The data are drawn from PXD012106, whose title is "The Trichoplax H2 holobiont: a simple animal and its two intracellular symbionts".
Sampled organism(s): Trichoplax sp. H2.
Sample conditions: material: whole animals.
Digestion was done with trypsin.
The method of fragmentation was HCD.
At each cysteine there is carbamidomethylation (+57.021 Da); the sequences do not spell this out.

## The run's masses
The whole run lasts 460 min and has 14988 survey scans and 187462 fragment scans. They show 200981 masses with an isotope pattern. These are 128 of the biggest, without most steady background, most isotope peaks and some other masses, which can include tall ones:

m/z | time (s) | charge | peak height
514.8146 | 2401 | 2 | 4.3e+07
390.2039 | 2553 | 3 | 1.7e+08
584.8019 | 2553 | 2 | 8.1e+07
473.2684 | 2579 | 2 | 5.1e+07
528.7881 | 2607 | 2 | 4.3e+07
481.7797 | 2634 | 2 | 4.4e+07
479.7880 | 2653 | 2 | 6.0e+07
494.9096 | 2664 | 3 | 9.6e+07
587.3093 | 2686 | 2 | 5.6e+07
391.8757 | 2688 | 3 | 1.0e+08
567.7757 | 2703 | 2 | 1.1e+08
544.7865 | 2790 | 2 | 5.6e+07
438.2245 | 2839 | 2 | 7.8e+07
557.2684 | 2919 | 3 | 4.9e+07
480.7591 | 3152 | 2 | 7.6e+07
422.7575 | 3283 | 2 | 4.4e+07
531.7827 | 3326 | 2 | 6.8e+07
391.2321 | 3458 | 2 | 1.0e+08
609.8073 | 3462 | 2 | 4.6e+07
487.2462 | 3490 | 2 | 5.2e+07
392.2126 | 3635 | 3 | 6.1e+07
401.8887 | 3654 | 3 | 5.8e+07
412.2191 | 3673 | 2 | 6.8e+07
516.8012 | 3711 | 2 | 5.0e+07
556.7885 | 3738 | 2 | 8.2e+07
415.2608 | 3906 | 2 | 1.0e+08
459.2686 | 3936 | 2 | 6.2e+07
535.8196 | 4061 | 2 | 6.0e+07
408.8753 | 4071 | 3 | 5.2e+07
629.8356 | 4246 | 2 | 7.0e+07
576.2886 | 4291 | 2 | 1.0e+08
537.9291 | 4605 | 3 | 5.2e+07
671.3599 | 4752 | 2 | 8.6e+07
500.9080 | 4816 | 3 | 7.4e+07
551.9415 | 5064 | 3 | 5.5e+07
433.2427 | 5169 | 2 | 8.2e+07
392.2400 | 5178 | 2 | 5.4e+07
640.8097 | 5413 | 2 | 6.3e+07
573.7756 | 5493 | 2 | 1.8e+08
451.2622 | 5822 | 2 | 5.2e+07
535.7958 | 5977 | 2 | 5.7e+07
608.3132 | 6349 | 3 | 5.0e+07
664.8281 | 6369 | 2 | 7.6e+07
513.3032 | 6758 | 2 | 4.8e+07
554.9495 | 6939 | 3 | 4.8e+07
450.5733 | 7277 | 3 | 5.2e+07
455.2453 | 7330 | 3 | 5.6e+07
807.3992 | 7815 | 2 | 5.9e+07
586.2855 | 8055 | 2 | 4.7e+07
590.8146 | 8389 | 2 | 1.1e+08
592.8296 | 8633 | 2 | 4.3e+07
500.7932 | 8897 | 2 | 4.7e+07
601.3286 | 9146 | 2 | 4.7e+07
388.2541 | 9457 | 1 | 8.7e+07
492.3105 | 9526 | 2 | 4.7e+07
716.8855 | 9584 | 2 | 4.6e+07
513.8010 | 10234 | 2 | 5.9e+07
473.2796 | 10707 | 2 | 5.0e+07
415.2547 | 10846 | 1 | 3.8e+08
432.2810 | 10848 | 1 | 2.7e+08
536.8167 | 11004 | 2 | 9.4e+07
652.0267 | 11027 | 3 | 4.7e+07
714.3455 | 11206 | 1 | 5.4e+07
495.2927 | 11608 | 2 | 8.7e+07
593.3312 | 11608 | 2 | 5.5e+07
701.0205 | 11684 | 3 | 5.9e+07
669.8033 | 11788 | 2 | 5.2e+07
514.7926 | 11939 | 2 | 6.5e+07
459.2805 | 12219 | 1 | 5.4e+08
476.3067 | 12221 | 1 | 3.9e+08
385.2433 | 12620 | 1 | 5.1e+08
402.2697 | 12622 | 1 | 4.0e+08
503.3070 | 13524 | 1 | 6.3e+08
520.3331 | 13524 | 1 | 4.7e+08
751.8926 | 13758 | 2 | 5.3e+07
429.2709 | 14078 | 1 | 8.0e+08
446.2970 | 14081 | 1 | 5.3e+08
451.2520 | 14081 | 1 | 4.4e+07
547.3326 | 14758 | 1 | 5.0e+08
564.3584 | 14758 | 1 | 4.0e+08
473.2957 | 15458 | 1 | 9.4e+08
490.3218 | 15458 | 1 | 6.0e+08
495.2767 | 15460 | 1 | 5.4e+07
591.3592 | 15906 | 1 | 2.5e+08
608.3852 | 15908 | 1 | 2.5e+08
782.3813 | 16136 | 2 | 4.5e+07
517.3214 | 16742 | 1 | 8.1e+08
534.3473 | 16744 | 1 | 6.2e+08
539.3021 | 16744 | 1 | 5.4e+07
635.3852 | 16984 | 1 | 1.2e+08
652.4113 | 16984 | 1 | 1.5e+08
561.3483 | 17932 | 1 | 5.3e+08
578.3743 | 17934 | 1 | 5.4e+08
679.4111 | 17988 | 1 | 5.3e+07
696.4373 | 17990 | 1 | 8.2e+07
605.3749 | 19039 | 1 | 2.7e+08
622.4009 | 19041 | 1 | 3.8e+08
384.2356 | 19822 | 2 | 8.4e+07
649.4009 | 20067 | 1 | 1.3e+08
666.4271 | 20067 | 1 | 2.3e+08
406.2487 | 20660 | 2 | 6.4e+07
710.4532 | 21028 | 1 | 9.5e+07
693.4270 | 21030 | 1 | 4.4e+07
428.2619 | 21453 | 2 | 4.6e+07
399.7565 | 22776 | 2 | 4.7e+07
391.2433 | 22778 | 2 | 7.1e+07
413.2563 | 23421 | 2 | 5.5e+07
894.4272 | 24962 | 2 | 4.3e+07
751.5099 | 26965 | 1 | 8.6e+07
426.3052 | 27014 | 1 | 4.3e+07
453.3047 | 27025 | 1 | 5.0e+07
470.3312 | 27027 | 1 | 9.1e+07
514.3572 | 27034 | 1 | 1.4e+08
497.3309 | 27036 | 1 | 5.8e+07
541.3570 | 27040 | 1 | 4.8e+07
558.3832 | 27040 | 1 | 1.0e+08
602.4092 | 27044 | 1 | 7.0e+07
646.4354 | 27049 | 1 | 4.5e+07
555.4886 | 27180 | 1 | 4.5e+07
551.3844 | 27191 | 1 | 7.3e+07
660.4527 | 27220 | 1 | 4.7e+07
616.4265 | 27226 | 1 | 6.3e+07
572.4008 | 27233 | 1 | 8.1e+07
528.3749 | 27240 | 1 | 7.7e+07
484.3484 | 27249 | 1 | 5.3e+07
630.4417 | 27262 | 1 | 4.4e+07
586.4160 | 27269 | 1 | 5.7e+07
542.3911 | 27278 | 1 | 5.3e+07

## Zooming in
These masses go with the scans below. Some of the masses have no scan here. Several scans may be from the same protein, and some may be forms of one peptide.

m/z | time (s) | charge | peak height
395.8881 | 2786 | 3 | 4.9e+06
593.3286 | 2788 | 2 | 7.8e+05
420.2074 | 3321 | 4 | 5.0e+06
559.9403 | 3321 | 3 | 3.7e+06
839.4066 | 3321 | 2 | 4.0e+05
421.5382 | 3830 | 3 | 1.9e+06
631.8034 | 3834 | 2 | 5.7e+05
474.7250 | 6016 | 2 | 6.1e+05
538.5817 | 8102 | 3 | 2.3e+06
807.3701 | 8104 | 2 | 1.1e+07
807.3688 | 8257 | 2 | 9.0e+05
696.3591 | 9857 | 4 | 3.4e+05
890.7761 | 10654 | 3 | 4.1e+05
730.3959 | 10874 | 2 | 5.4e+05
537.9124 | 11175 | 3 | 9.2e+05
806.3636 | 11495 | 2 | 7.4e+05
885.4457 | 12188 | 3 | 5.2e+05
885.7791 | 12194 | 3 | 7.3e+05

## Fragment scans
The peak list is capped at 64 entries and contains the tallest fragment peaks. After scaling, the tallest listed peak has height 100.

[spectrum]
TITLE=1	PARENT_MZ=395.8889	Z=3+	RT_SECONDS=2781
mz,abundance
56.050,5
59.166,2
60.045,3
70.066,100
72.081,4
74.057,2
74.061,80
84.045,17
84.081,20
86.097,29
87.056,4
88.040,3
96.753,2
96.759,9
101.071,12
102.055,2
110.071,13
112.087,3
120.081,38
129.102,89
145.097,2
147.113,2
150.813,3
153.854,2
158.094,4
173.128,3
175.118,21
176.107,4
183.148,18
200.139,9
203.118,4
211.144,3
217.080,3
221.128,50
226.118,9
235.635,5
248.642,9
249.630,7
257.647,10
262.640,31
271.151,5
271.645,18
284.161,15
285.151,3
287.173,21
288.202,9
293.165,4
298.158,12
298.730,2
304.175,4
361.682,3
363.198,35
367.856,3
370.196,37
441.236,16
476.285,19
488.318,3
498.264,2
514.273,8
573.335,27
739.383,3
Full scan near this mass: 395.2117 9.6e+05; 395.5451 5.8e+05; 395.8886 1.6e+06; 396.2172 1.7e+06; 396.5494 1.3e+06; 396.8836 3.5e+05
Best candidate: FRHTAPLSTR
Probability correct: 0.98
Identified fragments: immonium S (60.045), immonium P (70.066), immonium T (74.061), immonium L/I (86.097), immonium H (110.071), immonium R-NH3 (112.087), immonium F (120.081), y1-NH3 (158.094), y1 (175.118), internal-PL-CO (183.148), internal-PL (211.144), b4-H2O++ (262.640), b4++ (271.645), y5++ (287.173), b5-H2O++ (298.158), b2 (304.175), y3 (363.198), b3 (441.236), y4 (476.285), y5 (573.335)

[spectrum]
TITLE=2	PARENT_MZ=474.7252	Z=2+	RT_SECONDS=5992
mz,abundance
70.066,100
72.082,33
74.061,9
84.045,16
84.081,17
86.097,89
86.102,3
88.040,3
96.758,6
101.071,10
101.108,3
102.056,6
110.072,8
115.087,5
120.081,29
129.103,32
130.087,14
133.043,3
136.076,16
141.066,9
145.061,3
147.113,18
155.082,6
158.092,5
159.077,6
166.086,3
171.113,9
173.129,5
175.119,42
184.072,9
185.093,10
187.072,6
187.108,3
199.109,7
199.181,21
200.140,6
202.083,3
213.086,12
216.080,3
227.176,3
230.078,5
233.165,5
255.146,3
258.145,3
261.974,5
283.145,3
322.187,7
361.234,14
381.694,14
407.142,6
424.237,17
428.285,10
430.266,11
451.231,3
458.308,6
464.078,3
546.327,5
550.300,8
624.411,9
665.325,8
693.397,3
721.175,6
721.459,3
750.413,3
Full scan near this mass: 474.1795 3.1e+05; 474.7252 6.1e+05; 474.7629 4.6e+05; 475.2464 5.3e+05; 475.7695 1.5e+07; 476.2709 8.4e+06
Best candidate: ADPDVEFR
Probability correct: 0.99
Identified fragments: immonium P (70.066), immonium V (72.082), immonium E-H2O (84.045), immonium D (88.040), immonium E (102.056), immonium F (120.081), y1-NH3 (158.092), a2 (159.077), y1 (175.119), b2 (187.072), y2 (322.187), y6++ (381.694), y3 (451.231), y4 (550.300), y5 (665.325)

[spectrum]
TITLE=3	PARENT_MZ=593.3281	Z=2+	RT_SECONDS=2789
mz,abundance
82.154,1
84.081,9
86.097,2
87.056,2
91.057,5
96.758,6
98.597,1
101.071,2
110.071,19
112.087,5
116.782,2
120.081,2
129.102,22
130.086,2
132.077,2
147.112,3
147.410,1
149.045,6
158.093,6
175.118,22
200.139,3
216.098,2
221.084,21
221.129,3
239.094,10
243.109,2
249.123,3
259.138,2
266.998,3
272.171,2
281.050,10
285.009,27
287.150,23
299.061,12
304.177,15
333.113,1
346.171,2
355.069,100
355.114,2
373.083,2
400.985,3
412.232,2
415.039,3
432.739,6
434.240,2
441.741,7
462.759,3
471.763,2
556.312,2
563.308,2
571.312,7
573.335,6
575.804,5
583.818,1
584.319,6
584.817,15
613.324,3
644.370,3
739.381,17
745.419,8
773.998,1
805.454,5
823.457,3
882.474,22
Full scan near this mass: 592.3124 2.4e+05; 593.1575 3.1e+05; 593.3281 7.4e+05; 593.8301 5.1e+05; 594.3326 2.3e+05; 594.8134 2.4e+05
Same neutral mass as scan 1, in a different charge state and at about the same time. Shared peaks include that scan's b2, y1 and y5.
Best candidate: FRHTAPLSTR
Probability correct: 0.99
Identified fragments: immonium L/I (86.097), immonium H (110.071), immonium R-NH3 (112.087), immonium F (120.081), y1-NH3 (158.093), y1 (175.118), y2-NH3 (259.138), b2-NH3 (287.150), b2 (304.177), y3-NH3 (346.171), b7++ (412.232), y8-H2O++ (432.739), y8++ (441.741), y5-NH3 (556.312), y5 (573.335), p-H2O++ (584.319), p-NH3++ (584.817), b5 (613.324), y6 (644.370), y7 (745.419), b7-H2O (805.454), b7 (823.457), y8 (882.474)

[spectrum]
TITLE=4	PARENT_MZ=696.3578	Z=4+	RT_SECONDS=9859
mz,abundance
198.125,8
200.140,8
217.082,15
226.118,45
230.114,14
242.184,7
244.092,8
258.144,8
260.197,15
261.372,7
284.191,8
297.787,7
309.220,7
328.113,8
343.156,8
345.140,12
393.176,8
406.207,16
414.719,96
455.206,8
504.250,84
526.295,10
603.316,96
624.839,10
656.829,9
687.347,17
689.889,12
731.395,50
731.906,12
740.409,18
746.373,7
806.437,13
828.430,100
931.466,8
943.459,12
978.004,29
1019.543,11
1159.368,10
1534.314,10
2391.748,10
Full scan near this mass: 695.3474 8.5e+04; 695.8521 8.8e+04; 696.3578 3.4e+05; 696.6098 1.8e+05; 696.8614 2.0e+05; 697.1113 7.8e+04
Best candidate: KETNTIILHASGLTMTQDPQVTNNR
Probability correct: 0.90
Identified fragments: internal-PQ-CO (198.125), internal-PQ (226.118), internal-TQ (230.114), internal-QD (244.092), b2 (258.144), internal-ETN (345.140), y7-NH3++ (406.207), y7++ (414.719), y4 (504.250), y5 (603.316), b12-NH3++ (624.839), b13++ (689.889), b14-H2O++ (731.395), b14-NH3++ (731.906), b14++ (740.409), y7 (828.430), y8 (943.459), b18++ (978.004)

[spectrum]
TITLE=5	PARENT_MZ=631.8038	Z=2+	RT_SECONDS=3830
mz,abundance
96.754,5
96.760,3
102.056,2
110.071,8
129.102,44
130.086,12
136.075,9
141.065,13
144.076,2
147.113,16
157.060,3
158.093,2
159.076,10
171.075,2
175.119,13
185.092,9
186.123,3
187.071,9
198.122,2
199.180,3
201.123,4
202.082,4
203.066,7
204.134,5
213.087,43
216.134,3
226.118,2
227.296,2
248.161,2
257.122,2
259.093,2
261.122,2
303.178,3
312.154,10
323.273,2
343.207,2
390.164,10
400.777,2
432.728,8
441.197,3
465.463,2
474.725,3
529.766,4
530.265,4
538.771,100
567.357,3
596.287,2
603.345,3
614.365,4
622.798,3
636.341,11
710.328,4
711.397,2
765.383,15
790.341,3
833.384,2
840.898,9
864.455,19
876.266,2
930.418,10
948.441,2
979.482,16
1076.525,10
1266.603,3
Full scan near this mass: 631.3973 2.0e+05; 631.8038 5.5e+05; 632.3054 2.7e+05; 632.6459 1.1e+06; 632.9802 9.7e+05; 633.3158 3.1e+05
Against scan 2, this peptide measures about 314.16 Da heavier. The peaks in common include scan 2's b2. Moved by the same mass, divided by the ion's charge: scan 2's y2 to 636.341 (y5 here), y3 to 765.383 (y6 here), y4 to 864.455 (y7 here), y5 to 979.482 (y8 here), y6++ to 538.771 (y9++ here).
Best candidate: ADPDVEFRGEK
Probability correct: 0.98
Identified fragments: immonium E (102.056), y1-H2O (129.102), y1-NH3 (130.086), y1 (147.113), a2 (159.076), internal-DP-CO (185.092), b2 (187.071), internal-DP (213.087), internal-PDV (312.154), y7++ (432.728), internal-PDVE (441.197), y9-H2O++ (529.766), y9-NH3++ (530.265), y9++ (538.771), y10++ (596.287), p-H2O++ (622.798), y5 (636.341), y6 (765.383), y7 (864.455), b8 (930.418), y8 (979.482), y9 (1076.525)

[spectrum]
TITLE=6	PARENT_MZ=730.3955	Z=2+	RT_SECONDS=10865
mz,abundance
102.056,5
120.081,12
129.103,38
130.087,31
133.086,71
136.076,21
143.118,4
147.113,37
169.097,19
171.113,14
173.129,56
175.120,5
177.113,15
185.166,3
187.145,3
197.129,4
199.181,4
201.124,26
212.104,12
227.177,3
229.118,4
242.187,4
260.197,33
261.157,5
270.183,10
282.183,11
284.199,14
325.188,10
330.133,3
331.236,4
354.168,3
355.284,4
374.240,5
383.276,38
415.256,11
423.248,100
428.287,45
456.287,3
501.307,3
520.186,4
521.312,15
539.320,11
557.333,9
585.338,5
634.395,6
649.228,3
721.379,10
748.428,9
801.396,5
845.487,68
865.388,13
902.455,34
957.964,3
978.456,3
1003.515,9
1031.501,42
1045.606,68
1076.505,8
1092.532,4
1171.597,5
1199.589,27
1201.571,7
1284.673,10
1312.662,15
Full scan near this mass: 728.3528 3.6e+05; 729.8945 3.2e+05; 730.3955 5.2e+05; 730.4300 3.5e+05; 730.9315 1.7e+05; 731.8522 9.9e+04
Best candidate: RIIPCFDEPALK at M+1
Probability correct: 0.99
Identified fragments: immonium E (102.056), immonium F (120.081), y1-H2O (129.103), y1-NH3 (130.087), y1 (147.113), y2-H2O (242.187), y2 (260.197), internal-PAL (282.183), y3 (331.236), a3 (355.284), b3 (383.276), y4 (428.287), internal-PCFD (520.186), y5-H2O (539.320), y5 (557.333), internal-PCFDE (649.228), p-NH3++ (721.379), b7 (902.455), b8 (1031.501), y9 (1076.505), y10-H2O (1171.597), b10 (1199.589), y11-H2O (1284.673), b11 (1312.662)

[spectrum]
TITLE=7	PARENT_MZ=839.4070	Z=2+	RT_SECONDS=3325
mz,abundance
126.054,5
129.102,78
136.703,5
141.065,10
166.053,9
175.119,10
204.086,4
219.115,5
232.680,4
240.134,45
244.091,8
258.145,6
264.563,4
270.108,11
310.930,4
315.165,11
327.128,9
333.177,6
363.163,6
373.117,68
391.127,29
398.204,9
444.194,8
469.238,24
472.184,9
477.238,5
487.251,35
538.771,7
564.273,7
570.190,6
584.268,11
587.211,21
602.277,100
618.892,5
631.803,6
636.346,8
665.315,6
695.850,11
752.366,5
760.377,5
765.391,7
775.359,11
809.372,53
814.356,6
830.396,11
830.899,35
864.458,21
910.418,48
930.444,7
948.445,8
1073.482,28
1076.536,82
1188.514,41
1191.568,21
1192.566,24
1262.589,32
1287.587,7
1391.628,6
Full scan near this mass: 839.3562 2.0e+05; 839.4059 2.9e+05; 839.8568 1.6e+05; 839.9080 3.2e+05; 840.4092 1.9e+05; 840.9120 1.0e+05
Relative to scan 5, this peptide measures about 415.21 Da heavier. Recurring here: that scan's y5, y6, y7, y9 and y9++. Shifted by that mass: scan 5's b2 to 602.277 (b6 here).
Best candidate: GTEKADPDVEFRGEK
Probability correct: 0.99
Identified fragments: y1-H2O (129.102), b2-H2O (141.065), y2-H2O (258.145), b3-H2O (270.108), y3-H2O (315.165), y3 (333.177), b4-H2O (398.204), b5-H2O (469.238), b5 (487.251), y9++ (538.771), b6-H2O (584.268), b6 (602.277), y11++ (631.803), y5 (636.346), y12++ (695.850), y13++ (760.377), y6 (765.391), b8 (814.356), p-H2O++ (830.396), p-NH3++ (830.899), y7 (864.458), y9 (1076.536), y10 (1191.568), y10 iso1 (1192.566), y11 (1262.589)
Likely interfering peptide: ENM(+15.99)VDYTGSTSSQSR (2+, m/z 839.35): y1 (175.119), b2 (244.091), b3 (391.127), y4 (477.238), y5 (564.273), y8 (809.372), y9 (910.418), y10 (1073.482), y11 (1188.514), y12 (1287.587)

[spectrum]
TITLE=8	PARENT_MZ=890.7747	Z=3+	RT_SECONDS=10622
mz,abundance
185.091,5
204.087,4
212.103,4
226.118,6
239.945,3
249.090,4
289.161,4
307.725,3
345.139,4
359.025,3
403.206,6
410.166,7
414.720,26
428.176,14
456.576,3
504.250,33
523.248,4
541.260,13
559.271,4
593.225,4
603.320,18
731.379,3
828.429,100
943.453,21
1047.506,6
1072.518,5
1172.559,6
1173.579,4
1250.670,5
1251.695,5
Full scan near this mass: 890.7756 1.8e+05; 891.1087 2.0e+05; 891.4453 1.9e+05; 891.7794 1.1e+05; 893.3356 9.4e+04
Relative to scan 4, the neutral mass is about 112.10 Da lighter. Shared peaks include that scan's y4, y5, y7, y7++ and y8.
Best candidate: ETNTIILHASGLTM(+15.99)TQDPQVTNNR
Probability correct: 0.90
Identified fragments: internal-PQ (226.118), internal-TM(+15.99) (249.090), y2 (289.161), b3 (345.139), y3 (403.206), y7++ (414.720), b4-H2O (428.176), y4 (504.250), b5-H2O (541.260), b5 (559.271), y5 (603.320), y6 (731.379), y7 (828.429), y8 (943.453), y19-H2O++ (1047.506), y10 (1172.559), b12 (1250.670)

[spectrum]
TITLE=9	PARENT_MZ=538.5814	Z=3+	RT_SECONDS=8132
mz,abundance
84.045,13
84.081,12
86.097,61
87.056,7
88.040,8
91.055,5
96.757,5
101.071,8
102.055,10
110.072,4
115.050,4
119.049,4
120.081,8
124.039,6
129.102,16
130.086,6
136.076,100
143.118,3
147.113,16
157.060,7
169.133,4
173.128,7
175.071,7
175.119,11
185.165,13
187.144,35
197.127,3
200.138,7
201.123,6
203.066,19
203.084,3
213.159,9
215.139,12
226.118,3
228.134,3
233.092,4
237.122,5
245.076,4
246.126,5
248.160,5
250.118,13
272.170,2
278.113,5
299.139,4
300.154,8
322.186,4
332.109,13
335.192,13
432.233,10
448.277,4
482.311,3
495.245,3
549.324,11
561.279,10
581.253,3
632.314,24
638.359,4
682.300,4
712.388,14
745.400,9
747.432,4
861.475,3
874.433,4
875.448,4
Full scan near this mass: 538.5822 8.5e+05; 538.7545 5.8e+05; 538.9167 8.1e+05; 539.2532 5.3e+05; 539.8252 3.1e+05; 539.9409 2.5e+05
Best candidate: NYDGSTTYYTISTK
Probability correct: 0.99
Identified fragments: immonium K-NH3 (84.081), immonium L/I (86.097), a1 (87.056), immonium D (88.040), y1-H2O (129.102), y1-NH3 (130.086), immonium Y (136.076), y1 (147.113), internal-IS-CO (173.128), internal-TI-CO (187.144), internal-TI-H2O (197.127), internal-IS (201.123), internal-TI (215.139), y2 (248.160), a2 (250.118), b2 (278.113), y3 (335.192), y4 (448.277), y5 (549.324), y6 (712.388), y7 (875.448)
Likely interfering peptide: SDELAEAWR (2+, m/z 538.75): y1 (175.119), b2 (203.066), b3 (332.109), y3 (432.233), y4 (561.279), y5 (632.314), y6 (745.400)

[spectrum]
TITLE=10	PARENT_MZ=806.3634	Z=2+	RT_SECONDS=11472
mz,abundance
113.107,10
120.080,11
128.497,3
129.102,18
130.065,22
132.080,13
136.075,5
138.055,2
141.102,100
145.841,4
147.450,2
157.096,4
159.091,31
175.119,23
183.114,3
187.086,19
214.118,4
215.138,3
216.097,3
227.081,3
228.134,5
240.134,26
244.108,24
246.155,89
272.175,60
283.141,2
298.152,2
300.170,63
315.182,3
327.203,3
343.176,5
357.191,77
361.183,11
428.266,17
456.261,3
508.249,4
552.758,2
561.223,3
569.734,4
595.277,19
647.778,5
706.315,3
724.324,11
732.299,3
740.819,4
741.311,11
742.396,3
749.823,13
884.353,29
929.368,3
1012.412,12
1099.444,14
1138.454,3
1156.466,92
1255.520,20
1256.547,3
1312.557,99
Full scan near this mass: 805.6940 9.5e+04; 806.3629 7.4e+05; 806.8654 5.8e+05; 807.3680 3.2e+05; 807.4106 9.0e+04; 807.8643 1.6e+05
Best candidate: IWGVGSQCESFDAR
Probability correct: 0.99
Identified fragments: immonium F (120.080), internal-GV-CO (129.102), internal-GV (157.096), immonium W (159.091), y1 (175.119), internal-GVG (214.118), internal-SQ (216.097), internal-WG (244.108), y2 (246.155), a2 (272.175), b2 (300.170), internal-WGV (343.176), b3 (357.191), y3 (361.183), a4 (428.266), b4 (456.261), y4 (508.249), y10-H2O++ (569.734), y5 (595.277), y12-H2O++ (647.778), y6-H2O (706.315), y6 (724.324), y13-H2O++ (740.819), y13-NH3++ (741.311), y13++ (749.823), y7 (884.353), y8 (1012.412), y9 (1099.444), y10-H2O (1138.454), y10 (1156.466), y12 (1312.557)

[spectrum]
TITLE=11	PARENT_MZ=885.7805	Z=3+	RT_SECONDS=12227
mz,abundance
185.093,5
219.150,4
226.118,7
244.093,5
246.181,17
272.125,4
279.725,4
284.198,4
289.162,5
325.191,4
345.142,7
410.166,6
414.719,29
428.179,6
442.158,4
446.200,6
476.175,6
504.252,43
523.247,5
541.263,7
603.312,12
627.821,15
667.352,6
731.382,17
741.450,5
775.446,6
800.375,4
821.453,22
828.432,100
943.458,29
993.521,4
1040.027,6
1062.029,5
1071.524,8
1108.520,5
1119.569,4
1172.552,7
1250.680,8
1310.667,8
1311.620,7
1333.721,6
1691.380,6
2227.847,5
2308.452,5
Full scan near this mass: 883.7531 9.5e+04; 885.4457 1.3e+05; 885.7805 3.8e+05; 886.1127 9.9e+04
Best candidate: ETNTIILHASGLTMTQDPQVTNNR at M+1
Probability correct: 0.90
Identified fragments: internal-PQ (226.118), internal-QD (244.093), y2 (289.162), b3 (345.142), y7++ (414.719), b4-H2O (428.179), y4 (504.252), b5-H2O (541.263), y5 (603.312), b13-H2O++ (667.352), y6 (731.382), y7 (828.432), y8 (943.458), b9 (993.521), y19-NH3++ (1040.027), y9 (1071.524), b11-H2O (1119.569), y10 (1172.552), b12 (1250.680), b13-H2O (1333.721)

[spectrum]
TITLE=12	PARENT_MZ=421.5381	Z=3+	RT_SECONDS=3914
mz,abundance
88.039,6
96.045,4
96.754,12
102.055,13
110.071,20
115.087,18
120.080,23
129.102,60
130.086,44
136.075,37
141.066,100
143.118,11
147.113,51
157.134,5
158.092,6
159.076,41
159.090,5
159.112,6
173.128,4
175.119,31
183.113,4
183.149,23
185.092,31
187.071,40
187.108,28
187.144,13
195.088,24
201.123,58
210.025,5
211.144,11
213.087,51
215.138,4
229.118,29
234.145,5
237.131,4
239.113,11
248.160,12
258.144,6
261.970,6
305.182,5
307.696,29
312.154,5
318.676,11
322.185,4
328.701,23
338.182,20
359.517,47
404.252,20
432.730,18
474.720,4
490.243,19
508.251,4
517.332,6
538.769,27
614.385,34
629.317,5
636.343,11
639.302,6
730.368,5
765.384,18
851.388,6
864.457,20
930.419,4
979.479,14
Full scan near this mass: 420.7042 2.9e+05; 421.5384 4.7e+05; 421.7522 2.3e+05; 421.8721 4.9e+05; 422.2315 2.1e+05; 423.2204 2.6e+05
Same neutral mass as scan 5, in a different charge state. Shared peaks include that scan's b8, y1, y5, y6, y7, y7++, y8 and y9++.
Best candidate: ADPDVEFRGEK
Probability correct: 0.99
Identified fragments: immonium D (88.039), immonium E (102.055), immonium F (120.080), y1-H2O (129.102), y1-NH3 (130.086), y1 (147.113), a2 (159.076), b2 (187.071), y2-H2O (258.144), internal-PDV (312.154), y5++ (318.676), y9+++ (359.517), y7++ (432.730), y8++ (490.243), y9++ (538.769), y5 (636.343), y6 (765.384), y7 (864.457), b8 (930.419), y8 (979.479)

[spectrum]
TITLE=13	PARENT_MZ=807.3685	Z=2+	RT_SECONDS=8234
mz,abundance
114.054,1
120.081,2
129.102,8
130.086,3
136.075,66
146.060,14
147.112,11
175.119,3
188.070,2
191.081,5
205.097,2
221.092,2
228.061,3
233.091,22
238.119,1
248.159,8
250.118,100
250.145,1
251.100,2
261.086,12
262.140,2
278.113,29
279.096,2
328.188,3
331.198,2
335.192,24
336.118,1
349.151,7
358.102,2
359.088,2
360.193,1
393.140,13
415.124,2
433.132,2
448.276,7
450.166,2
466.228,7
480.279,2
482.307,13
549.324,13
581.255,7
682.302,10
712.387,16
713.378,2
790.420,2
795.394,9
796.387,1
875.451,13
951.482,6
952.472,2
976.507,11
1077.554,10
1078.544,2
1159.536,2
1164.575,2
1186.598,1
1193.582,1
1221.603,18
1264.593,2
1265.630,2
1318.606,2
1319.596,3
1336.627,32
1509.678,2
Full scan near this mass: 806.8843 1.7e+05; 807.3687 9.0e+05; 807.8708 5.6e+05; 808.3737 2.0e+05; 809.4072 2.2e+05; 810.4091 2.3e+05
The same neutral mass as scan 9, at another charge, but 2 min later. Shared peaks include scan 9's b2, y1, y2, y3, y4, y5, y6 and y7.
Best candidate: NYDGSTTYYTISTK
Probability correct: 0.99
Identified fragments: y1-H2O (129.102), y1-NH3 (130.086), immonium Y (136.075), y1 (147.112), y2 (248.159), a2 (250.118), internal-YD-CO (251.100), b2-NH3 (261.086), b2 (278.113), internal-YD (279.096), y3 (335.192), internal-YDG (336.118), b3 (393.140), b4-NH3 (433.132), y4 (448.276), b4 (450.166), y5 (549.324), y6 (712.387), y7 (875.451), y9 (1077.554), y10 (1164.575), y11 (1221.603), y12-H2O (1318.606), y12-NH3 (1319.596), y12 (1336.627)

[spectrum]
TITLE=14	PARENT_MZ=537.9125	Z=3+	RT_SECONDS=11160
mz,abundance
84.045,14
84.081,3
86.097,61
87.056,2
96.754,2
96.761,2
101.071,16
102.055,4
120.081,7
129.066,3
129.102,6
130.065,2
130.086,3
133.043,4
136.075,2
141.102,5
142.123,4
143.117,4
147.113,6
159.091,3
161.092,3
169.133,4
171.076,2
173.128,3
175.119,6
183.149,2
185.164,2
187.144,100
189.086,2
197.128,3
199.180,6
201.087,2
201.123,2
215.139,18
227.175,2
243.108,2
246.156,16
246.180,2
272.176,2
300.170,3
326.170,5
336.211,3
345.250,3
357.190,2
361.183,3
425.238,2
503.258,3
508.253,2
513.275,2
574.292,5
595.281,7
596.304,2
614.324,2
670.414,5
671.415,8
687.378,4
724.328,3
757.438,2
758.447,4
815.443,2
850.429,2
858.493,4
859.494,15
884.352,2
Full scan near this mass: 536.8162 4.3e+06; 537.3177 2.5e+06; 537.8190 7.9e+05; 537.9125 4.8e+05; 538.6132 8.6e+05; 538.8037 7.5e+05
Same neutral mass as scan 10, in a different charge state, but 5 min earlier. The peaks in common include scan 10's b3, y1, y2, y3, y4, y5, y6 and y7.
Best candidate: IWGVGSQCESFDAR
Probability correct: 0.99
Identified fragments: immonium E-H2O (84.045), immonium L/I (86.097), immonium Q (101.071), immonium E (102.055), immonium F (120.081), immonium C(cam) (133.043), immonium W (159.091), y1 (175.119), y2 (246.156), a2 (272.176), b2 (300.170), b3 (357.190), y3 (361.183), y4 (508.253), b5 (513.275), y5 (595.281), y6 (724.328), y7 (884.352)

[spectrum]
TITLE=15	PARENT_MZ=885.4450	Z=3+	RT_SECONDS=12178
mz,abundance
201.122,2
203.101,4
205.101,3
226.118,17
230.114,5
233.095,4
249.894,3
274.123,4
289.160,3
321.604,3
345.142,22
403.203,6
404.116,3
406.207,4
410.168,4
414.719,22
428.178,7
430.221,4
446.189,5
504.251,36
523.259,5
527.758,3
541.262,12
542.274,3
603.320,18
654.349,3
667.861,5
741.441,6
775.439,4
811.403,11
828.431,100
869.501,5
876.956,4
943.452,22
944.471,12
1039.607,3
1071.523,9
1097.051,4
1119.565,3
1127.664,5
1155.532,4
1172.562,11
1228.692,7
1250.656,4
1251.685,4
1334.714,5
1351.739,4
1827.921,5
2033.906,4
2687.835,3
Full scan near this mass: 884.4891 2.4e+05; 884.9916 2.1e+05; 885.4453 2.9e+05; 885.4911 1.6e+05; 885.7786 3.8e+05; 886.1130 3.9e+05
Against scan 8, the neutral mass is about 15.99 Da lighter. The peaks in common include scan 8's y2, y3, y4, y5, y7, y7++, y8 and y10.
Best candidate: ETNTIILHASGLTMTQDPQVTNNR
Probability correct: 0.99
Identified fragments: internal-VT (201.122), a2 (203.101), internal-TM-CO (205.101), internal-PQ (226.118), internal-TQ (230.114), internal-TM (233.095), y2 (289.160), b3 (345.142), y3 (403.203), y7-NH3++ (406.207), y7++ (414.719), b4-H2O (428.178), b4 (446.189), y4 (504.251), y9-NH3++ (527.758), b5-H2O (541.262), y5 (603.320), b6-H2O (654.349), b13-NH3++ (667.861), y7-NH3 (811.403), y7 (828.431), y8 (943.452), y9 (1071.523), b11-H2O (1119.565), y10-NH3 (1155.532), y10 (1172.562), b12 (1250.656), b13-NH3 (1334.714), b13 (1351.739)

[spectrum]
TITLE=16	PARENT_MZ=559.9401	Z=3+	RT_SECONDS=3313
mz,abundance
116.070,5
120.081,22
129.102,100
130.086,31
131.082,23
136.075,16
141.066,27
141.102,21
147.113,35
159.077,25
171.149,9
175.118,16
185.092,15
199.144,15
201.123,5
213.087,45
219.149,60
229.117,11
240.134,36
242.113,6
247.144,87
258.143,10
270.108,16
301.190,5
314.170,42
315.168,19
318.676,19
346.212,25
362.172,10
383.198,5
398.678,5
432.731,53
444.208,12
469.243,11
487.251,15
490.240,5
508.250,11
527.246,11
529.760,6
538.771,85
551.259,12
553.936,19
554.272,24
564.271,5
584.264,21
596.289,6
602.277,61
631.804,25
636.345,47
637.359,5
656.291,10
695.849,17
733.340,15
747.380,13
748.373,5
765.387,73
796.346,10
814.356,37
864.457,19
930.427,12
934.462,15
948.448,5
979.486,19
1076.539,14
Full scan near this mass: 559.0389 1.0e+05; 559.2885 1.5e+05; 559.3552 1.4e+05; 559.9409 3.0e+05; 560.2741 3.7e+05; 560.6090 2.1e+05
The same neutral mass as scan 7, in a different charge state and at about the same time. Recurring here: scan 7's b8, y5, y6, y7, y9, y9++, y11++ and y12++.
Best candidate: GTEKADPDVEFRGEK
Probability correct: 0.99
Identified fragments: immonium F (120.081), y1-H2O (129.102), y1-NH3 (130.086), a2 (131.082), b2-H2O (141.066), y1 (147.113), b2 (159.077), internal-DP-CO (185.092), internal-VE-CO (201.123), internal-DP (213.087), internal-VE (229.117), y2-H2O (258.143), b3-H2O (270.108), y3-H2O (315.168), y5++ (318.676), y6++ (383.198), b8-H2O++ (398.678), y7++ (432.731), internal-EKAD (444.208), b5-H2O (469.243), b5 (487.251), y8++ (490.240), y9++ (538.771), p-H2O+++ (553.936), p-H2O+++ iso1 (554.272), b6-H2O (584.264), y10++ (596.289), b6 (602.277), y11++ (631.804), y5 (636.345), y12++ (695.849), y6-H2O (747.380), y6 (765.387), b8-H2O (796.346), b8 (814.356), y7 (864.457), y8 (979.486), y9 (1076.539)

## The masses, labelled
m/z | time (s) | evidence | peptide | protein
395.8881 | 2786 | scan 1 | FRHTAPLSTR | Aminopeptidase (B3RHX6)
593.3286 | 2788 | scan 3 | FRHTAPLSTR | Aminopeptidase (B3RHX6)
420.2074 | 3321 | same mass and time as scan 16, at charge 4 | GTEKADPDVEFRGEK | Aminopeptidase (B3RHX6)
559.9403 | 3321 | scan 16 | GTEKADPDVEFRGEK | Aminopeptidase (B3RHX6)
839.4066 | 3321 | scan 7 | GTEKADPDVEFRGEK | Aminopeptidase (B3RHX6)
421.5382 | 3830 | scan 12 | ADPDVEFRGEK | Aminopeptidase (B3RHX6)
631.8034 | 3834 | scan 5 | ADPDVEFRGEK | Aminopeptidase (B3RHX6)
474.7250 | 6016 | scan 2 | ADPDVEFR | Aminopeptidase (B3RHX6)
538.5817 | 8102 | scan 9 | NYDGSTTYYTISTK | Aminopeptidase (B3RHX6)
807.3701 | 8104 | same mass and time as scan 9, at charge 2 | NYDGSTTYYTISTK | Aminopeptidase (B3RHX6)
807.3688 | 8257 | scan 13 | NYDGSTTYYTISTK | Aminopeptidase (B3RHX6)
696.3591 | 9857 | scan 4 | KETNTIILHASGLTMTQDPQVTNNR | Aminopeptidase (B3RHX6)
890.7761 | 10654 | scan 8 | ETNTIILHASGLTM(+15.99)TQDPQVTNNR | Aminopeptidase (B3RHX6)
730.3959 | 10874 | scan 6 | RIIPCFDEPALK at M+1 | Aminopeptidase (B3RHX6)
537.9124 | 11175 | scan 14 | IWGVGSQCESFDAR | Aminopeptidase (B3RHX6)
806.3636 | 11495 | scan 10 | IWGVGSQCESFDAR | Aminopeptidase (B3RHX6)
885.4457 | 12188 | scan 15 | ETNTIILHASGLTMTQDPQVTNNR | Aminopeptidase (B3RHX6)
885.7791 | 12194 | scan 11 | ETNTIILHASGLTMTQDPQVTNNR at M+1 | Aminopeptidase (B3RHX6)

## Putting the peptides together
- Scans 1, 2, 3, 4, 5, 6, 7, 8, 9, 10, 11, 12, 13, 14, 15 and 16: 9 peptides of Aminopeptidase (TRIADDRAFT_63531, B3RHX6, Trichoplax adhaerens). These scans cover residues 2-16, 155-193, 219-228 and 246-271 of its 991 residues.